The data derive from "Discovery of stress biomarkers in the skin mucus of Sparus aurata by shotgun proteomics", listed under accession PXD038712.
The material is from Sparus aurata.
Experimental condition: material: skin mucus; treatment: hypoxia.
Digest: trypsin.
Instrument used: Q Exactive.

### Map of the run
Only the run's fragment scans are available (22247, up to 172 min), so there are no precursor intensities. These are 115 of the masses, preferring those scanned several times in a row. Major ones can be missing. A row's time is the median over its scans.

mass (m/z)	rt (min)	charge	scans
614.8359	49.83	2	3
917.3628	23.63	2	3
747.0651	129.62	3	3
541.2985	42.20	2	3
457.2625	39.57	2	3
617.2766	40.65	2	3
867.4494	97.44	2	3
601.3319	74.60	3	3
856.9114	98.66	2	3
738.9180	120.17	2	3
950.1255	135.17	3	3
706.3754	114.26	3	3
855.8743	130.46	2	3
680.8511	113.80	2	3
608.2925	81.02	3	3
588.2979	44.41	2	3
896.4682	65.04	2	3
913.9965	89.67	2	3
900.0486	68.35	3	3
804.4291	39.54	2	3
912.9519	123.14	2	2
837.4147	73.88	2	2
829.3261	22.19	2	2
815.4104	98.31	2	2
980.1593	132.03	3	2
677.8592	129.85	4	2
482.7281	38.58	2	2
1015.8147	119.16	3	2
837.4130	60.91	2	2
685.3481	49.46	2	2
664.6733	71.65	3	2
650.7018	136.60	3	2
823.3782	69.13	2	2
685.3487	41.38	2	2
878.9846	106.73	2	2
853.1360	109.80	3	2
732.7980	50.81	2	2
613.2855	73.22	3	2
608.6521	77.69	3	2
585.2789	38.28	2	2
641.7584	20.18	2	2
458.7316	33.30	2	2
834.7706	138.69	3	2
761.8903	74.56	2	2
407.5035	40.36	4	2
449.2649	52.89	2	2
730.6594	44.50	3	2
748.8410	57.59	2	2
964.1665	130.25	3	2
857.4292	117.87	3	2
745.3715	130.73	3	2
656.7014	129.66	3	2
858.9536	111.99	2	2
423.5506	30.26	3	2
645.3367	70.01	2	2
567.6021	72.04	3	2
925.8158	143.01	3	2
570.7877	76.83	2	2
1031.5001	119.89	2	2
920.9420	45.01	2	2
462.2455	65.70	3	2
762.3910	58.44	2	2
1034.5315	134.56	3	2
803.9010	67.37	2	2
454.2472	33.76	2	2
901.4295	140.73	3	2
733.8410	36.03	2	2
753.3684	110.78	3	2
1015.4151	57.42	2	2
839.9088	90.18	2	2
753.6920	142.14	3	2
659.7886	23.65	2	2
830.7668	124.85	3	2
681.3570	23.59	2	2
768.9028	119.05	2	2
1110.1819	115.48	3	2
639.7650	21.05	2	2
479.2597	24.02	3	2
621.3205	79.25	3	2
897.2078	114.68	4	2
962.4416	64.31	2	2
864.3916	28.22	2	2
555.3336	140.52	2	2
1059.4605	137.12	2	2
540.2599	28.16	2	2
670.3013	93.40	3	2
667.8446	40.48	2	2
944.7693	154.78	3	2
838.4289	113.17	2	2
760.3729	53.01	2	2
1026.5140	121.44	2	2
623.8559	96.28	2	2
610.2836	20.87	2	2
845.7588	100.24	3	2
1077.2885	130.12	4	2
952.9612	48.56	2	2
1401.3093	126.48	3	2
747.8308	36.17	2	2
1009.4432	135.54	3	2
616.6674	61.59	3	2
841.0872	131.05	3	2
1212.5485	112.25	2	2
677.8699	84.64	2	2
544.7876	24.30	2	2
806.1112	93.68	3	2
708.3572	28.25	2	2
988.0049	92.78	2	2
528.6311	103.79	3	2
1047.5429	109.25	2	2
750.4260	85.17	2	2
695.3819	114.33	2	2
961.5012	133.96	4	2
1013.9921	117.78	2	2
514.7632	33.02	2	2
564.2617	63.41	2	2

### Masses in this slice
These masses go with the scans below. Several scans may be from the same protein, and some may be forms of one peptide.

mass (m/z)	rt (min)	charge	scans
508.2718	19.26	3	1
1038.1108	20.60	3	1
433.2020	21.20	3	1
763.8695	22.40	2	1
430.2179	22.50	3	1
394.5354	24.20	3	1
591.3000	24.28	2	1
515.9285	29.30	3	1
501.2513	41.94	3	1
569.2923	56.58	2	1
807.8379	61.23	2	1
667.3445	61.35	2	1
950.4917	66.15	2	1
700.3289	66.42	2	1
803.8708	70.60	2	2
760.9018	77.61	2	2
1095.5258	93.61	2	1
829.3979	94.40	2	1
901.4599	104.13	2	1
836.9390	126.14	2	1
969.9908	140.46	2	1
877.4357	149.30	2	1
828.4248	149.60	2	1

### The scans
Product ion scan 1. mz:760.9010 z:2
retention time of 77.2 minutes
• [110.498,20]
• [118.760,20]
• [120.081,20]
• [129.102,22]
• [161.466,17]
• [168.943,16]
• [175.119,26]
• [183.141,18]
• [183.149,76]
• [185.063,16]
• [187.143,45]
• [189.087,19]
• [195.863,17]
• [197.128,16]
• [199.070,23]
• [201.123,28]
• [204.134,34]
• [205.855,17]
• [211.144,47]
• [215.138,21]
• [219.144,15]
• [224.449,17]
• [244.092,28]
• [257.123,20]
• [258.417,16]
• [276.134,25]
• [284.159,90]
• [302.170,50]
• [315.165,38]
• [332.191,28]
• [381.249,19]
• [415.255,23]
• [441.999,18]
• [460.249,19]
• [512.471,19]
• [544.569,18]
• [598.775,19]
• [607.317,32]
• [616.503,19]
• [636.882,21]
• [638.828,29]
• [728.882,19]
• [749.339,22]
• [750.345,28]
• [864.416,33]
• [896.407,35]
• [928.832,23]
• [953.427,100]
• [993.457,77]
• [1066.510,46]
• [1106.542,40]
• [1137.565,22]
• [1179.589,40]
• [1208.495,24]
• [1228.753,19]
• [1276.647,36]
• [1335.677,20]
Fragment matches:
- 204.134: y2 +GK
- 332.191: y3 +Q
- 460.249: y4 +Q
- 607.317: y5 +F
- 864.416: y7 +EQ
- 993.457: y8 +E
- 1106.542: y9 +L
- 201.123: b2 +IS
- 302.170: b3 +T
- 415.255: b4 +L
- 129.102: y1-H2O
- 315.165: y3-NH3
- 284.159: b3-H2O
- 120.081: imm(F)
Match: ISTLLEEQFQQGK
Certainty: 99%
Protein: 40S ribosomal protein S8 (RPS8, A0A671WHK1)

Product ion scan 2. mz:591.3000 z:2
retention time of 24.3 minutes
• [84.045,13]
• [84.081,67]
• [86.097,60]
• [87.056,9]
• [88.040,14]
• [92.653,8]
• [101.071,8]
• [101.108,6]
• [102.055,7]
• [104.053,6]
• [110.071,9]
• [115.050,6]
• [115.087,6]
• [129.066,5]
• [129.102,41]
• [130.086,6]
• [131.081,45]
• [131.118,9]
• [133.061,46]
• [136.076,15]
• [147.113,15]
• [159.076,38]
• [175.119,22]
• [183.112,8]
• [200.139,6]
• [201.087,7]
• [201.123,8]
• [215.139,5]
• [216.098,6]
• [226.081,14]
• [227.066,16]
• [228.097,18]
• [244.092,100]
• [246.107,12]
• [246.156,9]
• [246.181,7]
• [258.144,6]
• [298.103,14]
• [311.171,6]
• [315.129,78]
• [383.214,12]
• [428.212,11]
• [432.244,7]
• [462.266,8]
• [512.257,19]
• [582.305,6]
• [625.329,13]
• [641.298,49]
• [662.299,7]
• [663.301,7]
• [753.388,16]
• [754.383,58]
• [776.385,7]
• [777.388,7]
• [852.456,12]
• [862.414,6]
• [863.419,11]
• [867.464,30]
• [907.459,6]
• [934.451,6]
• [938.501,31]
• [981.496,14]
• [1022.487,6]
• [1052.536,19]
Fragment matches:
- 175.119: y1 +R
- 246.156: y2 +A
- 383.214: y3 +H
- 512.257: y4 +E
- 641.298: y5 +E
- 754.383: y6 +I
- 867.464: y7 +L
- 938.501: y8 +A
- 244.092: b2 +DQ
- 315.129: b3 +A
- 428.212: b4 +L
- 226.081: b2-H2O
- 227.066: b2-NH3
- 298.103: b3-NH3
- 88.040: a1
- 216.098: a2
- 84.045: imm(E-H2O)
- 86.097: imm(L/I)
- 101.071: imm(Q)
- 102.055: imm(E)
- 110.071: imm(H)
Match: DQALIEEHAR
Certainty: 99%
Protein: Actinin, alpha 1 (ACTN1, A0A671YEA6)
Likely co-fragmented peptide: SASASLDDGEVK, charge 2, m/z 589.78; its peaks: y1 147.113, b2 159.076, b3 246.107, y2 246.181, y4 432.244, y6 662.299, y8 862.414

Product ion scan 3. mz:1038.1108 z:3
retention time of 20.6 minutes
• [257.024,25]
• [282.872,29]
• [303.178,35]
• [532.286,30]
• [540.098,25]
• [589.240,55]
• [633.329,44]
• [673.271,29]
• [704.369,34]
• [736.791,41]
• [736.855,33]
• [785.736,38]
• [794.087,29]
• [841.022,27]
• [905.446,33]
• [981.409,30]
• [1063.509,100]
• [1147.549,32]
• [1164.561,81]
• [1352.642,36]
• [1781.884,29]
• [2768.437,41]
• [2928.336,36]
Fragment matches:
- 303.178: y3 +GAR
- 532.286: y5 +TQ
- 633.329: y6 +T
- 704.369: y7 +A
- 905.446: y9 +NS
- 1063.509: y11 +GT
- 1164.561: y12 +T
- 1352.642: y14 +ST
- 589.240: b6
Match: AGC[Carbamidomethyl]SNVTDSSSSASTSSSSSTTGTNSATTQGAR
Certainty: 90%
Protein: E3 ubiquitin-protein ligase (TRIP12, A0A671XKT8)

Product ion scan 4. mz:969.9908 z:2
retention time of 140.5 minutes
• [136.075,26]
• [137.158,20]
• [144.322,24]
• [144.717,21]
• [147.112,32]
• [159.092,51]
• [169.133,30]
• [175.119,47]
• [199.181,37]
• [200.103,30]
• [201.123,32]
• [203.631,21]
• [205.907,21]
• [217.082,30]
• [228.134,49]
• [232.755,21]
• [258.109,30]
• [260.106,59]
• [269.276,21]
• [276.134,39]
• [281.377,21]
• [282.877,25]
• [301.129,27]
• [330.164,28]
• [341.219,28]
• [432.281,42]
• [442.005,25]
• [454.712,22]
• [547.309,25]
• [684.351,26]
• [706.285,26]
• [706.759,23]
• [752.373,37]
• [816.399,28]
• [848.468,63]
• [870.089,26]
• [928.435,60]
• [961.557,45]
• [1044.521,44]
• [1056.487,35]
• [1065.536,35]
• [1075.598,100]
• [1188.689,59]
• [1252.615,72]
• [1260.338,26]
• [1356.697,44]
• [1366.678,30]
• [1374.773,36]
Fragment matches:
- 147.112: y1 +K
- 432.281: y4 +TLA
- 547.309: y5 +D
- 848.468: y8 +STL
- 961.557: y9 +I
- 1075.598: y10 +N
- 1188.689: y11 +L
- 1374.773: y12 +W
- 201.123: y2-NH3
- 330.164: int(TLD)
- 341.219: int(LNI)
- 159.092: imm(W)
Match: FSSENWLNISTLDTLAK
Certainty: 99%
Protein: Putative protein-lysine deacylase ABHD14B (ABHD14B, A0A671W9Q2)

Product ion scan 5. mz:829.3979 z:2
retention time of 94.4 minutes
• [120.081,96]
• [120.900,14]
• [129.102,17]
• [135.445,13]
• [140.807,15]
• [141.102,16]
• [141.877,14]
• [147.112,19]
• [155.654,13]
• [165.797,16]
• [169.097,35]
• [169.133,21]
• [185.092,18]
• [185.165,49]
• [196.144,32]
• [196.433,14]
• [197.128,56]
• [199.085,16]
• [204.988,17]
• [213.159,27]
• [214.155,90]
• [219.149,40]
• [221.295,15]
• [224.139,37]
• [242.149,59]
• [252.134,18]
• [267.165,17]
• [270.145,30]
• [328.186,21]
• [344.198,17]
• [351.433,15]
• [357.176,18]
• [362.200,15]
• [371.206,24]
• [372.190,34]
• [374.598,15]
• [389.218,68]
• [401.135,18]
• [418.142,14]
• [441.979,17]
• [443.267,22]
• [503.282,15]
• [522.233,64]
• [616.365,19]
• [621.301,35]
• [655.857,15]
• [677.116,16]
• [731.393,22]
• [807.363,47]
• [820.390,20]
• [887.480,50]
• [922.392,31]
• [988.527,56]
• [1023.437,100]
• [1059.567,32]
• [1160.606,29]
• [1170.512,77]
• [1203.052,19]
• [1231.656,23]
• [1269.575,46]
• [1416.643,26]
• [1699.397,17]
Fragment matches:
- 147.112: y1 +K
- 362.200: y3 +NT
- 522.233: y4 +C[Carbamidomethyl]
- 621.301: y5 +V
- 807.363: y7 +GE
- 922.392: y8 +D
- 1023.437: y9 +T
- 1170.512: y10 +F
- 1269.575: y11 +V
- 1416.643: y12 +F
- 242.149: b2 +QL
- 389.218: b3 +F
- 129.102: y1-H2O
- 224.139: b2-H2O
- 371.206: b3-H2O
- 372.190: b3-NH3
- 214.155: a2
- 820.390: precursor-H2O(2+)
- 120.081: imm(F)
Match: QLFVFTDGEVC[Carbamidomethyl]NTK
Certainty: 99%
Protein: von Willebrand factor A domain-containing protein 5A-like (LOC115566878, A0A671W736)
Likely co-fragmented peptide: VIDPATATGVDLQDIK, charge 2, m/z 828.45; its peaks: b2 213.159, b3 328.186, y4 503.282, y5 616.365, y6 731.393, y8 887.480, y9 988.527, y10 1059.567, y11 1160.606, y12 1231.656

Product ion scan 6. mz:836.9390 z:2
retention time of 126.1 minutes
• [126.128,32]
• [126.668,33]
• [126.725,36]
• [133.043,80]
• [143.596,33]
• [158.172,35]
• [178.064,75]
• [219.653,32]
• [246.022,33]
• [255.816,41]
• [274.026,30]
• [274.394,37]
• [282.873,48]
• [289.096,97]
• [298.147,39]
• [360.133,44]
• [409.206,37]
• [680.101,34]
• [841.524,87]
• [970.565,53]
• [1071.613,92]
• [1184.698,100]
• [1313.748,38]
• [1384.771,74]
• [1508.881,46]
Fragment matches:
- 841.524: y7
- 970.565: y8 +E
- 1071.613: y9 +T
- 1184.698: y10 +L
- 1313.748: y11 +E
- 1384.771: y12 +A
- 289.096: b2 +C[Carbamidomethyl]Q
- 360.133: b3 +A
- 133.043: a1
Match: C[Carbamidomethyl]QAELTELAQLIQR
Certainty: 90%
Protein: Oxysterol-binding protein (LOC115575913, A0A671TYZ2)

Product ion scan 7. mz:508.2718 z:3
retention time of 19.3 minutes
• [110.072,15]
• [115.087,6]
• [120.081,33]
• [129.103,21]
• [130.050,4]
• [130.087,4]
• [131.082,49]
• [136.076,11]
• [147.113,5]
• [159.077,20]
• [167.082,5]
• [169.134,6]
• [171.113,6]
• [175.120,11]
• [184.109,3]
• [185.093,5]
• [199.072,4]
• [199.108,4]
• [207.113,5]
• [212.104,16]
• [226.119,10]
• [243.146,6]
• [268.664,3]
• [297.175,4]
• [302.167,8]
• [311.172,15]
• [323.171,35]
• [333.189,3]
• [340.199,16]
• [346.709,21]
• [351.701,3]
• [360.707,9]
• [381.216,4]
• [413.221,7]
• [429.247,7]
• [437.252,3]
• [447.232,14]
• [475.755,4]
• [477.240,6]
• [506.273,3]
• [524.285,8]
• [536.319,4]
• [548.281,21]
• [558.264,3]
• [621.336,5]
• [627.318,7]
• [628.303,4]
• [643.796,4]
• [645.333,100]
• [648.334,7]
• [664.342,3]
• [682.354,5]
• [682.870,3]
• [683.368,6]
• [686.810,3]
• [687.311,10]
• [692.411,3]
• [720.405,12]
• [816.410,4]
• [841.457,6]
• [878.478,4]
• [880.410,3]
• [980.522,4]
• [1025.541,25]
Fragment matches:
- 175.120: y1 +R
- 333.189: y3 +TG
- 447.232: y4 +N
- 548.281: y5 +T
- 645.333: y6 +P
- 323.171: y6(2+)
- 841.457: y8 +PV
- 1025.541: y10 +PS
- 682.870: y13(2+) +PNK
- 159.077: b2 +SA
- 682.354: b7
- 878.478: b9 +PV
- 627.318: y6-H2O
- 628.303: y6-NH3
- 664.342: b7-H2O
- 131.082: a2
- 167.082: int(PS-H2O)
- 171.113: int(PT-CO)
- 184.109: int(PN-CO)
- 185.093: int(PS)
- 199.108: int(PT)
- 212.104: int(PN)
- 243.146: int(NK)
- 340.199: int(PNK)
- 381.216: int(PSPV)
- 437.252: int(PNKP)
- 524.285: int(PNKPS)
- 621.336: int(PNKPSP)
Match: SAPNKPSPVPTNTGR
Certainty: 99%
Protein: Oxysterol-binding protein (LOC115575913, A0A671TYZ2)

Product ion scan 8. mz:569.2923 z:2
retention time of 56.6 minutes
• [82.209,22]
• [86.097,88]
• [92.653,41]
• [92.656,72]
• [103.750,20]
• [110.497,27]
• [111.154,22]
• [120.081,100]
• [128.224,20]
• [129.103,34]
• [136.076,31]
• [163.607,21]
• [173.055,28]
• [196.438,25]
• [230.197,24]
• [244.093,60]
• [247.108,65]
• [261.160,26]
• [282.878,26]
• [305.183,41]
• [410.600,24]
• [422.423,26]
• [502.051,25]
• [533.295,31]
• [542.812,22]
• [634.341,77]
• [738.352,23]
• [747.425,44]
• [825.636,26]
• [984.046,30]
Fragment matches:
- 305.183: y3 +TGK
- 533.295: y5 +VE
- 634.341: y6 +T
- 747.425: y7 +I
- 173.055: b2 +GD
- 244.093: b3 +A
- 129.103: y1-H2O
- 261.160: int(FI)
- 86.097: imm(L/I)
- 120.081: imm(F)
Match: GDAFITVETGK
Certainty: 99%
Protein: Proliferation-associated 2G4, b (pa2g4b, A0A671VN43)

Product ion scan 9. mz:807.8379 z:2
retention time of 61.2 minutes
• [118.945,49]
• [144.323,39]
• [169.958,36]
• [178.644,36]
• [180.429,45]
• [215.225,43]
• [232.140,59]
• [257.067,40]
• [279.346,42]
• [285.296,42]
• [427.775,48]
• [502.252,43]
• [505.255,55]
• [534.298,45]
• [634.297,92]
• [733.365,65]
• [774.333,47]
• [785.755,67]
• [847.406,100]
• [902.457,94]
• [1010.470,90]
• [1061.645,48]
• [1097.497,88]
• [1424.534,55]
Fragment matches:
- 232.140: y2 +GR
- 505.255: y4 +C[Carbamidomethyl]L
- 634.297: y5 +E
- 733.365: y6 +V
- 847.406: y7 +N
- 1010.470: y8 +Y
- 1097.497: y9 +S
Match: EDGTDSYNVEC[Carbamidomethyl]LGR
Certainty: 99%
Protein: Filamin binding LIM protein 1 (FBLIM1, A0A671YM98)

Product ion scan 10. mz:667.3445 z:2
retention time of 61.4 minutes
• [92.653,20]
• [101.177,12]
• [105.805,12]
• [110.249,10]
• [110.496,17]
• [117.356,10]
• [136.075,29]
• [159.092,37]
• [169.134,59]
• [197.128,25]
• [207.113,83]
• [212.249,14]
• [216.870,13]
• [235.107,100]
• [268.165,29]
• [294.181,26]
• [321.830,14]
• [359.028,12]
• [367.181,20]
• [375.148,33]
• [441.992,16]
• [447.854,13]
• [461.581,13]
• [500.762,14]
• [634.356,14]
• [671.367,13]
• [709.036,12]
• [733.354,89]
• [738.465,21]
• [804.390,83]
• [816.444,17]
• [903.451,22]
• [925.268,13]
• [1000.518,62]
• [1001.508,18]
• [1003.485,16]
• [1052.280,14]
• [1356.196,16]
Fragment matches:
- 733.354: y6
- 367.181: y6(2+)
- 804.390: y7 +A
- 903.451: y8 +V
- 1000.518: y9 +P
- 500.762: y9(2+)
- 235.107: b2 +AY
- 207.113: a2
- 169.134: int(VP-CO)
- 197.128: int(VP)
- 268.165: int(PVA)
- 136.075: imm(Y)
Match: AYVPVAPIC[Carbamidomethyl]TDK
Certainty: 90%
Protein: Putative protein-lysine deacylase ABHD14B (ABHD14B, A0A671W9Q2)

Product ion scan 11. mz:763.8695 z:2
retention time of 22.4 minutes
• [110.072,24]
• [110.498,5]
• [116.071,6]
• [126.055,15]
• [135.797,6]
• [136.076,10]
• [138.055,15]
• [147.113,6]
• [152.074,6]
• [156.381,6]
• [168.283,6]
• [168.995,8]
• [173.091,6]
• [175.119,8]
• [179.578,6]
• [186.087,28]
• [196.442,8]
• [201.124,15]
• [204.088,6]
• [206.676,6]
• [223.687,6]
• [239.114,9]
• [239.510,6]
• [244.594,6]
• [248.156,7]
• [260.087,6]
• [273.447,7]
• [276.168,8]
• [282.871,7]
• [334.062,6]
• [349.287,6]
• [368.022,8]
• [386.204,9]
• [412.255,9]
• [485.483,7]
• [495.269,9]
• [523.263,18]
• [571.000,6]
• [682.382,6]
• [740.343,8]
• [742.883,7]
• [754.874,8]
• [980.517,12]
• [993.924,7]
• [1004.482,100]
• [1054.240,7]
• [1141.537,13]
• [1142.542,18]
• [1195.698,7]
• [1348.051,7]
Fragment matches:
- 175.119: y1 +R
- 276.168: y2 +T
- 1004.482: y9
- 1141.537: y10 +H
- 186.087: b2 +GQ
- 386.204: b4 +VT
- 523.263: b5 +H
- 495.269: a5
- 754.874: precursor-H2O(2+)
- 201.124: int(VT)
- 239.114: int(TH)
- 110.072: imm(H)
- 1142.542: y10 iso1
Match: GQVTHPLC[Carbamidomethyl]SAAETR
Certainty: 90%
Protein: Nicotinate phosphoribosyltransferase (NAPRT, A0A671WFT6)

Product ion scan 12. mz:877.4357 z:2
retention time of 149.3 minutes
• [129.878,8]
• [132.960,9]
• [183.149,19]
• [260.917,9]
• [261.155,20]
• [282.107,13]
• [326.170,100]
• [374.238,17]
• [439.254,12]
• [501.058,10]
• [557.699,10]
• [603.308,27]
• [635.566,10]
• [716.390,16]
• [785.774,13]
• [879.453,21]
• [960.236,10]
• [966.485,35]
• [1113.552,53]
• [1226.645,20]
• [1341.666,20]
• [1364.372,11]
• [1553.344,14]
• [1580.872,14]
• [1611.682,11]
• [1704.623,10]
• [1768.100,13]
Fragment matches:
- 261.155: y3 +GGK
- 374.238: y4 +I
- 603.308: y6 +ND
- 716.390: y7 +L
- 879.453: y8 +Y
- 966.485: y9 +S
- 1113.552: y10 +F
- 1226.645: y11 +I
- 1341.666: y12 +D
- 282.107: b3-H2O
- 326.170: int(PLD)
- 439.254: int(PLDI)
Match: DSPLDIFSYLNDIGGK
Certainty: 99%
Protein: Argininosuccinate synthase (ASS1, A0A671YST2)

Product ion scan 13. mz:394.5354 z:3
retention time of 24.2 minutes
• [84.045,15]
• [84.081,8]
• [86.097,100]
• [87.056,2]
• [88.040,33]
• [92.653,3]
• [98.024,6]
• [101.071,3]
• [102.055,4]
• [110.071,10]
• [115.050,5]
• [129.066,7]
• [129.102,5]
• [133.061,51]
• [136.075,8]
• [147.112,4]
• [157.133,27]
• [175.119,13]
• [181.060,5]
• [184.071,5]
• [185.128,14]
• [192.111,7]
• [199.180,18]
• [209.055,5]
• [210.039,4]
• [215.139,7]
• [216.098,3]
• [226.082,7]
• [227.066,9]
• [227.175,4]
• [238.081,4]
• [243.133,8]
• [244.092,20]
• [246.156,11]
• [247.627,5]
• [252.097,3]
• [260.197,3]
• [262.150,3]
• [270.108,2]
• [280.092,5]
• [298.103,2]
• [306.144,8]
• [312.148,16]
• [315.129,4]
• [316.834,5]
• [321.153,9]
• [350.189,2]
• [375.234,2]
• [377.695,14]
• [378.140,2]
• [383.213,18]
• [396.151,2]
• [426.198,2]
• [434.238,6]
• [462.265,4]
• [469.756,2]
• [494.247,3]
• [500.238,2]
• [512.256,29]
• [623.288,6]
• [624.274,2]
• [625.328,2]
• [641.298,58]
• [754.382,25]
The same neutral mass as scan 2, in a different charge state and at about the same time. The peaks in common include that scan's b2, b3, y1, y2, y3, y4, y5 and y6.
Fragment matches:
- 175.119: y1 +R
- 246.156: y2 +A
- 383.213: y3 +H
- 192.111: y3(2+)
- 512.256: y4 +E
- 641.298: y5 +E
- 321.153: y5(2+)
- 754.382: y6 +I
- 377.695: y6(2+)
- 434.238: y7(2+) +L
- 469.756: y8(2+) +A
- 244.092: b2 +DQ
- 315.129: b3 +A
- 494.247: y4-H2O
- 247.627: y4-H2O(2+)
- 623.288: y5-H2O
- 624.274: y5-NH3
- 312.148: y5-H2O(2+)
- 226.082: b2-H2O
- 227.066: b2-NH3
- 298.103: b3-NH3
- 88.040: a1
- 216.098: a2
- 157.133: int(AL-CO)
- 185.128: int(AL)
- 199.180: int(LI-CO)
- 215.139: int(IE-CO)
- 227.175: int(LI)
- 243.133: int(IE)
- 378.140: int(EEH-H2O)
- 396.151: int(EEH)
- 84.045: imm(E-H2O)
- 86.097: imm(L/I)
- 101.071: imm(Q)
- 102.055: imm(E)
- 110.071: imm(H)
Match: DQALIEEHAR
Certainty: 99%
Protein: Actinin, alpha 1 (ACTN1, A0A671YEA6)

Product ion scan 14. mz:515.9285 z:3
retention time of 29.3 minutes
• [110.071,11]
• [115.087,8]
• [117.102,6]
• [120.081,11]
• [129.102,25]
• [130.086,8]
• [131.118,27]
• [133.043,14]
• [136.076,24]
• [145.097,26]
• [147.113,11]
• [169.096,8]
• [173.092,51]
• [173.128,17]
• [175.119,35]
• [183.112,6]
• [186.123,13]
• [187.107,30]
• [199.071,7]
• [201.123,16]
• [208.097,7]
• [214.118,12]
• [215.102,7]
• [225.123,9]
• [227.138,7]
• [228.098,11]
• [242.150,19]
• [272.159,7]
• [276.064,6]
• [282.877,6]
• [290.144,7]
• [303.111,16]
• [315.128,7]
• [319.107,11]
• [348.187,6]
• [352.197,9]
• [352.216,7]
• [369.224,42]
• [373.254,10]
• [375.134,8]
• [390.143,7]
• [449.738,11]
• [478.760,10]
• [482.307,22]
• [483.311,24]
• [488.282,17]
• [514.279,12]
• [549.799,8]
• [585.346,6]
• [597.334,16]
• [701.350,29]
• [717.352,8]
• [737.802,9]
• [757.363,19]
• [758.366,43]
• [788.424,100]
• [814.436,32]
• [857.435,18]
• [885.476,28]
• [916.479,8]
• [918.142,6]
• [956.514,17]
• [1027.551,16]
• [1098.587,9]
Fragment matches:
- 175.119: y1 +R
- 290.144: y2 +D
- 701.350: y6
- 814.436: y7 +L
- 885.476: y8 +A
- 956.514: y9 +A
- 478.760: y9(2+)
- 1027.551: y10 +A
- 514.279: y10(2+)
- 1098.587: y11 +A
- 549.799: y11(2+)
- 201.123: b2 +LS
- 183.112: b2-H2O
- 173.128: a2
- 214.118: int(AAA)
- 242.150: int(ALG)
- 303.111: int(C[Carbamidomethyl]AA)
- 319.107: int(SC[Carbamidomethyl]A)
- 390.143: int(SC[Carbamidomethyl]AA)
- 133.043: imm(C(cam))
Match: LSSC[Carbamidomethyl]AAAALGKPEDR
Certainty: 99%
Protein: D-dopachrome decarboxylase (ddt, A0A671V1Z6)
Likely co-fragmented peptide: TAVC[Carbamidomethyl]DIPPR, charge 2, m/z 514.76; its peaks: b2 173.092, b3 272.159, y3 369.224, y4 482.307, y5 597.334, y6 757.363

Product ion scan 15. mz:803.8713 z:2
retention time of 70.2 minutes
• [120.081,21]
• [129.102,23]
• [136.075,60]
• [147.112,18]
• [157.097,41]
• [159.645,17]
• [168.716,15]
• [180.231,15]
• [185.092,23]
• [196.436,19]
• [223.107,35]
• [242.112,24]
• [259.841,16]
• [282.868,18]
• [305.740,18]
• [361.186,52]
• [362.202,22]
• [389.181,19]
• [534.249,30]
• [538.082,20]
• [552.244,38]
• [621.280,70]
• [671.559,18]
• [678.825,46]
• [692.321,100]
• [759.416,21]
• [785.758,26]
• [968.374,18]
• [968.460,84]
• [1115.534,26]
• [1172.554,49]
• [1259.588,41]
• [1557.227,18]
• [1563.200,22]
Fragment matches:
- 147.112: y1 +K
- 362.202: y4 +ASG
- 534.249: y6 +GD
- 621.280: y7 +S
- 692.321: y8 +A
- 968.460: y10 +YI
- 1115.534: y11 +F
- 1172.554: y12 +G
- 1259.588: y13 +S
- 678.825: y14(2+) +P
- 129.102: y1-H2O
- 223.107: a2
- 157.097: int(SP-CO)
- 185.092: int(SP)
- 242.112: int(PSG)
- 389.181: int(PSGF)
- 552.244: int(PSGFY)
- 120.081: imm(F)
- 136.075: imm(Y)
Match: YSPSGFYIASGDASGK
Certainty: 99%
Protein: WD repeat domain 1 (WDR1, A0A671UFW9)

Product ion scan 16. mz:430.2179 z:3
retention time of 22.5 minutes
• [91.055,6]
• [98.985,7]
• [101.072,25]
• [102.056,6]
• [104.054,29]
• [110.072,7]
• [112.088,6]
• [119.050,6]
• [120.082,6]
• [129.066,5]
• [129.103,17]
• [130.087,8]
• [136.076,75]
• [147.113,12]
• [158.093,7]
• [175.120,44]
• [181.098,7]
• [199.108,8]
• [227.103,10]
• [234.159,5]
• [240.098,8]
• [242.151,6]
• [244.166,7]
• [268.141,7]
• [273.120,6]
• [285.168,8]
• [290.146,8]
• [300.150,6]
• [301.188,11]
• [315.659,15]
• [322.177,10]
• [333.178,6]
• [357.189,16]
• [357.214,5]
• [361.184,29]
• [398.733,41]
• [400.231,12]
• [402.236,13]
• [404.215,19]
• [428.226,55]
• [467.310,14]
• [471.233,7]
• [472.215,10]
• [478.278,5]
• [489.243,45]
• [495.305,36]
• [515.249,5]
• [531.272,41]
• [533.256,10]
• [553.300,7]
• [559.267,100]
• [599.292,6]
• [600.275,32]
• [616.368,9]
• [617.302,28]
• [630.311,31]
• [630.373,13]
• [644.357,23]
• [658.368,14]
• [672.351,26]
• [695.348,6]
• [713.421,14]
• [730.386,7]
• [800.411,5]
Fragment matches:
- 175.120: y1 +R
- 290.146: y2 +D
- 361.184: y3 +A
- 181.098: y3(2+)
- 489.243: y4 +Q
- 617.302: y5 +Q
- 730.386: y6 +L
- 357.189: b3 +RAE
- 428.226: b4 +A
- 559.267: b5 +M
- 672.351: b6 +L
- 800.411: b7 +Q
- 158.093: y1-NH3
- 273.120: y2-NH3
- 471.233: y4-H2O
- 472.215: y4-NH3
- 599.292: y5-H2O
- 600.275: y5-NH3
- 300.150: y5-H2O(2+)
- 400.231: a4
- 531.272: a5
- 644.357: a6
- 242.151: int(LQ)
- 101.072: imm(Q)
- 102.056: imm(E)
- 104.054: imm(M)
- 112.088: imm(R-NH3)
Match: RAEAMLQQADR
Certainty: 99%
Protein: Plastin-3 (PLS3, A0A671X3K8)

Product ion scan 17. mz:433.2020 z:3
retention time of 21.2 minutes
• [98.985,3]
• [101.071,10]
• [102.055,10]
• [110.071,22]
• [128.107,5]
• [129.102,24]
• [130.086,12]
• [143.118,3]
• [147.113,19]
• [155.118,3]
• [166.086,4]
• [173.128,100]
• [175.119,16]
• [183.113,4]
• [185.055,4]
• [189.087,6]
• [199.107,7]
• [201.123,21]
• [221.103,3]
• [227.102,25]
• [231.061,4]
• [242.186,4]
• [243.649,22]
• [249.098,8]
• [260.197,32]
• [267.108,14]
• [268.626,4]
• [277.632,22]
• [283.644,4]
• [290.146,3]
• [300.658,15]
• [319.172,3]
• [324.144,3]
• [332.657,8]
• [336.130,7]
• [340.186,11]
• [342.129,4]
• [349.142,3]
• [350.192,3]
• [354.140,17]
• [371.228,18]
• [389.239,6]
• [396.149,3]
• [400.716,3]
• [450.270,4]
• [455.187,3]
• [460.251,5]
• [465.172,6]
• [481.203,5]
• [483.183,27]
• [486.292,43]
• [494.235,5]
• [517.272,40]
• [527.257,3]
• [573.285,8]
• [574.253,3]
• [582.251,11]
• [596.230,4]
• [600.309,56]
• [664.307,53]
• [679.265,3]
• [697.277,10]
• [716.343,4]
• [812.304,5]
Fragment matches:
- 147.113: y1 +K
- 260.197: y2 +L
- 389.239: y3 +E
- 486.292: y4 +P
- 243.649: y4(2+)
- 716.343: y6 +DD
- 354.140: b3 +SEH
- 483.183: b4 +E
- 582.251: b5 +V
- 697.277: b6 +D
- 349.142: b6(2+)
- 812.304: b7 +D
- 455.187: b8(2+) +P
- 129.102: y1-H2O
- 130.086: y1-NH3
- 242.186: y2-H2O
- 371.228: y3-H2O
- 336.130: b3-H2O
- 465.172: b4-H2O
- 679.265: b6-H2O
- 189.087: a2
- 340.186: int(PEL)
- 342.129: int(DPE)
- 396.149: int(EHE)
- 481.203: int(HEVD)
- 102.055: imm(E)
- 110.071: imm(H)
Match: SEHEVDDPELK
Certainty: 99%
Protein: Proliferation-associated 2G4, b (pa2g4b, A0A671VN43)

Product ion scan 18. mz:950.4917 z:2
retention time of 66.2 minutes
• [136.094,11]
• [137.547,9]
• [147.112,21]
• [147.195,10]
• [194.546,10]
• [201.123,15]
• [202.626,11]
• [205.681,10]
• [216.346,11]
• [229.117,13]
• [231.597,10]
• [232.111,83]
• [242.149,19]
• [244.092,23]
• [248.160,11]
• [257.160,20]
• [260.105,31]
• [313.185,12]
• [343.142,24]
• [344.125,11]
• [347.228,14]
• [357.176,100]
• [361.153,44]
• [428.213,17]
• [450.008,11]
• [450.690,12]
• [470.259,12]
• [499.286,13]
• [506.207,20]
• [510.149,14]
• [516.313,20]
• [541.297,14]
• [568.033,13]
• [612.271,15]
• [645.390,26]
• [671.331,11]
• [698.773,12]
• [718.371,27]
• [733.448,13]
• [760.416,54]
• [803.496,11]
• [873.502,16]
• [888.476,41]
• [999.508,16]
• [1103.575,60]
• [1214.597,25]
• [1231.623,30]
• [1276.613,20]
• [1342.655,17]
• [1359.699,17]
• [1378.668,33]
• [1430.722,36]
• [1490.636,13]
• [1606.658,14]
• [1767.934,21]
Fragment matches:
- 147.112: y1 +K
- 516.313: y4 +QLQ
- 718.371: y6 +SD
- 888.476: y8 +GL
- 1103.575: y10 +SQ
- 1231.623: y11 +Q
- 1430.722: y13 +AQ
- 229.117: b2 +LD
- 357.176: b3 +Q
- 470.259: b4 +L
- 541.297: b5 +A
- 257.160: y2-H2O
- 499.286: y4-NH3
- 999.508: y9-NH3
- 1214.597: y11-NH3
- 1342.655: y12-NH3
- 201.123: a2
- 242.149: int(QL)
- 244.092: int(DQ)
- 313.185: int(QLA)
- 428.213: int(DQLA)
Match: LDQLAQQSQGLSDQLQK
Certainty: 99%
Protein: Golgin A2 (GOLGA2, A0A671V0P9)

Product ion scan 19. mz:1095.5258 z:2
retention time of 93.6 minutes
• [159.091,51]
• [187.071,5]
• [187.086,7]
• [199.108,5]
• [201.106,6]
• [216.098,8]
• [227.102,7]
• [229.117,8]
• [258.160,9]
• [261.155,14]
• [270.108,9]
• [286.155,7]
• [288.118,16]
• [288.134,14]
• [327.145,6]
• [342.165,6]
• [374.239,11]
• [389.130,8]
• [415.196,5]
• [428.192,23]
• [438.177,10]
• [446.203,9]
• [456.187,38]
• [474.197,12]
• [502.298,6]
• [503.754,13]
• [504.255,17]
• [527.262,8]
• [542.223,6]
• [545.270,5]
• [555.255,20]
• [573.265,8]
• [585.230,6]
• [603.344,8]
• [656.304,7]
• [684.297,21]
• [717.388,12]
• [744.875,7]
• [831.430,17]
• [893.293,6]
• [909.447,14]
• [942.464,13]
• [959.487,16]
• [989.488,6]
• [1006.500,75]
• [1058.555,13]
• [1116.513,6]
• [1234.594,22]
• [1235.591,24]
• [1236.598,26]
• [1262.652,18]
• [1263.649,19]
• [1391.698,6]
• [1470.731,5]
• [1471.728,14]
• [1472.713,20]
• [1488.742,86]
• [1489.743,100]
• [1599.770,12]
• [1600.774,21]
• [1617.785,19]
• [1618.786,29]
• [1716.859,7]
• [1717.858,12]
Fragment matches:
- 261.155: y2 +NK
- 374.239: y3 +L
- 502.298: y4 +Q
- 603.344: y5 +T
- 717.388: y6 +N
- 831.430: y7 +N
- 959.487: y8 +Q
- 1058.555: y9 +V
- 1262.652: y11 +GF
- 1391.698: y12 +E
- 1488.742: y13 +P
- 744.875: y13(2+)
- 1617.785: y14 +E
- 1716.859: y15 +V
- 187.071: b2 +EG
- 288.118: b3 +T
- 474.197: b4 +W
- 573.265: b5 +V
- 942.464: y8-NH3
- 1470.731: y13-H2O
- 1471.728: y13-NH3
- 1599.770: y14-H2O
- 270.108: b3-H2O
- 456.187: b4-H2O
- 555.255: b5-H2O
- 684.297: b6-H2O
- 446.203: a4
- 545.270: a5
- 199.108: int(EP-CO)
- 216.098: int(NT)
- 227.102: int(EP)
- 229.117: int(VE)
- 258.160: int(WV-CO)
- 286.155: int(WV)
- 288.134: int(TW)
- 415.196: int(WVE)
- 159.091: imm(W)
- 1263.649: y11 iso1
- 1489.743: y13 iso1
- 1600.774: y14-H2O iso1
- 1618.786: y14 iso1
- 1717.858: y15 iso1
Match: EGTWVEPEGFVQNNTQLNK
Certainty: 99%
Protein: IQ motif containing GTPase activating protein 1 (IQGAP1, A0A671W1W4)

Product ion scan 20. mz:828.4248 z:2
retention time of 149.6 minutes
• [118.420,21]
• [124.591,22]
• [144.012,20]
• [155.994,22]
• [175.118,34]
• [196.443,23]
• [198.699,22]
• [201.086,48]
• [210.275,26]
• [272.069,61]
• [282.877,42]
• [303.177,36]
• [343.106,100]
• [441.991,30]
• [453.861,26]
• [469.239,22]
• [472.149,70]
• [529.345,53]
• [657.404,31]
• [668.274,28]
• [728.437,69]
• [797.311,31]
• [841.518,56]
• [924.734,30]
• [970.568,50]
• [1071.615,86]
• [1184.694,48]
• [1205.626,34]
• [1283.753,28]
Compared with scan 6, the neutral mass is about 17.03 Da lighter. Shared peaks include scan 6's y7, y8, y9 and y10. Moved by the same mass: scan 6's b2 to 272.069, b3 to 343.106.
Fragment matches:
- 175.118: y1 +R
- 303.177: y2 +Q
- 529.345: y4 +LI
- 657.404: y5 +Q
- 728.437: y6 +A
- 841.518: y7 +L
- 970.568: y8 +E
- 1071.615: y9 +T
- 1184.694: y10 +L
- 272.069: b2 +C[Pyro-carbamidomethyl]Q
- 343.106: b3 +A
- 472.149: b4 +E
- 668.274: b6-H2O
- 797.311: b7-H2O
- 201.086: int(AE)
Match: C[Pyro-carbamidomethyl]QAELTELAQLIQR
Certainty: 75%
Protein: Oxysterol-binding protein (LOC115575913, A0A671TYZ2), if the peptide is right

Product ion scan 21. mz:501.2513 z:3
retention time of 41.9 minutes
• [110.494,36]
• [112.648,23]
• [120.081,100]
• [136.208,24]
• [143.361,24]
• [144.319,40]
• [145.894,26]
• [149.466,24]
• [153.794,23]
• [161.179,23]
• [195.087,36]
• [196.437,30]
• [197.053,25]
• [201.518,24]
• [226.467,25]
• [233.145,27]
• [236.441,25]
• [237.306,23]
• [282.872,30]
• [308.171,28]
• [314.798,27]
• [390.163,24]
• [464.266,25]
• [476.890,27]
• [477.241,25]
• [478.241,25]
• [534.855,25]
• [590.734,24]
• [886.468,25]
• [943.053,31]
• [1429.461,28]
Fragment matches:
- 477.241: y4
- 195.087: b2 +GH
- 308.171: b3 +I
- 120.081: imm(F)
Match: GHIVVDEFQNTSR
Certainty: 90%
Protein: Glutathione reductase (GSR, A0A671XW88)

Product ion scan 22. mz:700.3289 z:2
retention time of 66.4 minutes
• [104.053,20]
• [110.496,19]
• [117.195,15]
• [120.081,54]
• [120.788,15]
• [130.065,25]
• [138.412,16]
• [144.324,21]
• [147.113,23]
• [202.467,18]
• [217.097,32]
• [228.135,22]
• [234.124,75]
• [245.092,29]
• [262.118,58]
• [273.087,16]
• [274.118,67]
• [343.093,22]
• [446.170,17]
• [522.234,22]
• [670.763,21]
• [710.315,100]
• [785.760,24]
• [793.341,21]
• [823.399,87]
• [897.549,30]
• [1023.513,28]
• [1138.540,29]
Fragment matches:
- 147.113: y1 +K
- 522.234: y4 +NC[Carbamidomethyl]T
- 710.315: y6 +ST
- 823.399: y7 +I
- 1023.513: y9 +SL
- 1138.540: y10 +D
- 262.118: b2 +NF
- 245.092: b2-NH3
- 446.170: b4-H2O
- 234.124: a2
- 120.081: imm(F)
Match: NFDSLISTNC[Carbamidomethyl]TK
Certainty: 99%
Protein: Glutathione reductase (GSR, A0A671XW88)

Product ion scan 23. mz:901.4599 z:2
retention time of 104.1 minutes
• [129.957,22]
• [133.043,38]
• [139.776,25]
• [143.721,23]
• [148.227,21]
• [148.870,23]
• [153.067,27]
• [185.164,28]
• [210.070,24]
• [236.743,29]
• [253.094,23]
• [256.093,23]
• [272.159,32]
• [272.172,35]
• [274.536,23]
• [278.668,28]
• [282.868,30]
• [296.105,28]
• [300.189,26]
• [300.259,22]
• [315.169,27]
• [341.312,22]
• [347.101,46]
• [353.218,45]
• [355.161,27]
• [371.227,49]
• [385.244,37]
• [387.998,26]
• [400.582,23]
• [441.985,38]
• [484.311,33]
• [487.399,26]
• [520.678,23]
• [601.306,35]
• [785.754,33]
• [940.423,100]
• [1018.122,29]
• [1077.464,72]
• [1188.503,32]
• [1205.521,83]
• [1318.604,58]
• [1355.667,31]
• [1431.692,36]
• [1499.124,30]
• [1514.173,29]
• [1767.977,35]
Fragment matches:
- 272.172: y2 +PR
- 601.306: y5 +QSN
- 1077.464: y9
- 1205.521: y10 +Q
- 1318.604: y11 +L
- 1431.692: y12 +L
- 300.189: b3 +VIS
- 371.227: b4 +A
- 484.311: b5 +L
- 1188.503: y10-NH3
- 353.218: b4-H2O
- 185.164: a2
- 272.159: int(ISA)
- 385.244: int(ISAL)
Match: VISALLQTMEDQSNPR
Certainty: 90%
Protein: Karyopherin (importin) beta 3 (IPO5, A0A671UIE3)

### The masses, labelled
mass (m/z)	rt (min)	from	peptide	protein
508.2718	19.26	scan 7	SAPNKPSPVPTNTGR	Oxysterol-binding protein (A0A671TYZ2)
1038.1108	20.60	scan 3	AGC[Carbamidomethyl]SNVTDSSSSASTSSSSSTTGTNSATTQGAR	TRIP12
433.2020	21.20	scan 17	SEHEVDDPELK	pa2g4b
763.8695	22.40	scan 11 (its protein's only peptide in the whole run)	GQVTHPLC[Carbamidomethyl]SAAETR	NAPRT (rests on one peptide)
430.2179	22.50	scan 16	RAEAMLQQADR	PLS3
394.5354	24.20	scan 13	DQALIEEHAR	ACTN1
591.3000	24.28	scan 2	DQALIEEHAR	ACTN1
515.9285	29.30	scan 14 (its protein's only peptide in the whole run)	LSSC[Carbamidomethyl]AAAALGKPEDR	ddt (rests on one peptide)
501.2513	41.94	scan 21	GHIVVDEFQNTSR	GSR
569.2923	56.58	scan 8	GDAFITVETGK	pa2g4b
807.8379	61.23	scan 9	EDGTDSYNVEC[Carbamidomethyl]LGR	FBLIM1
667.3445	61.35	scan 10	AYVPVAPIC[Carbamidomethyl]TDK	ABHD14B
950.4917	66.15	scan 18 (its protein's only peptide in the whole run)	LDQLAQQSQGLSDQLQK	GOLGA2 (rests on one peptide)
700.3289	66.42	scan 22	NFDSLISTNC[Carbamidomethyl]TK	GSR
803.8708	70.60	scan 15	YSPSGFYIASGDASGK	WDR1
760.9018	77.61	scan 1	ISTLLEEQFQQGK	RPS8
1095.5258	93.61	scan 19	EGTWVEPEGFVQNNTQLNK	IQGAP1
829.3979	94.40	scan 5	QLFVFTDGEVC[Carbamidomethyl]NTK	von Willebrand factor A domain-containing protein 5A-like (A0A671W736)
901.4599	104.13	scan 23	VISALLQTMEDQSNPR	IPO5
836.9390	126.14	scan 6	C[Carbamidomethyl]QAELTELAQLIQR	Oxysterol-binding protein (A0A671TYZ2)
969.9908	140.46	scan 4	FSSENWLNISTLDTLAK	ABHD14B
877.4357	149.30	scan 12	DSPLDIFSYLNDIGGK	ASS1
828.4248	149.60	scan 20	C[Pyro-carbamidomethyl]QAELTELAQLIQR (uncertain)	Oxysterol-binding protein (A0A671TYZ2), if the peptide is right

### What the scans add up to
- Scans 4 and 10: 2 peptides of Putative protein-lysine deacylase ABHD14B (ABHD14B, A0A671W9Q2). These scans cover residues 44-60 and 131-142 of its 331 residues.
- Scans 6 and 7: 2 peptides of Oxysterol-binding protein (LOC115575913, A0A671TYZ2). These scans cover residues 268-281 and 501-515 of its 896 residues. Scan 20 may belong here too.
- Scans 8 and 17: 2 peptides of Proliferation-associated 2G4, b (pa2g4b, A0A671VN43). These scans cover residues 52-62 and 345-355 of its 392 residues.
- Scans 21 and 22: 2 peptides of Glutathione reductase (GSR, A0A671XW88). These scans cover residues 281-292 and 370-382 of its 537 residues.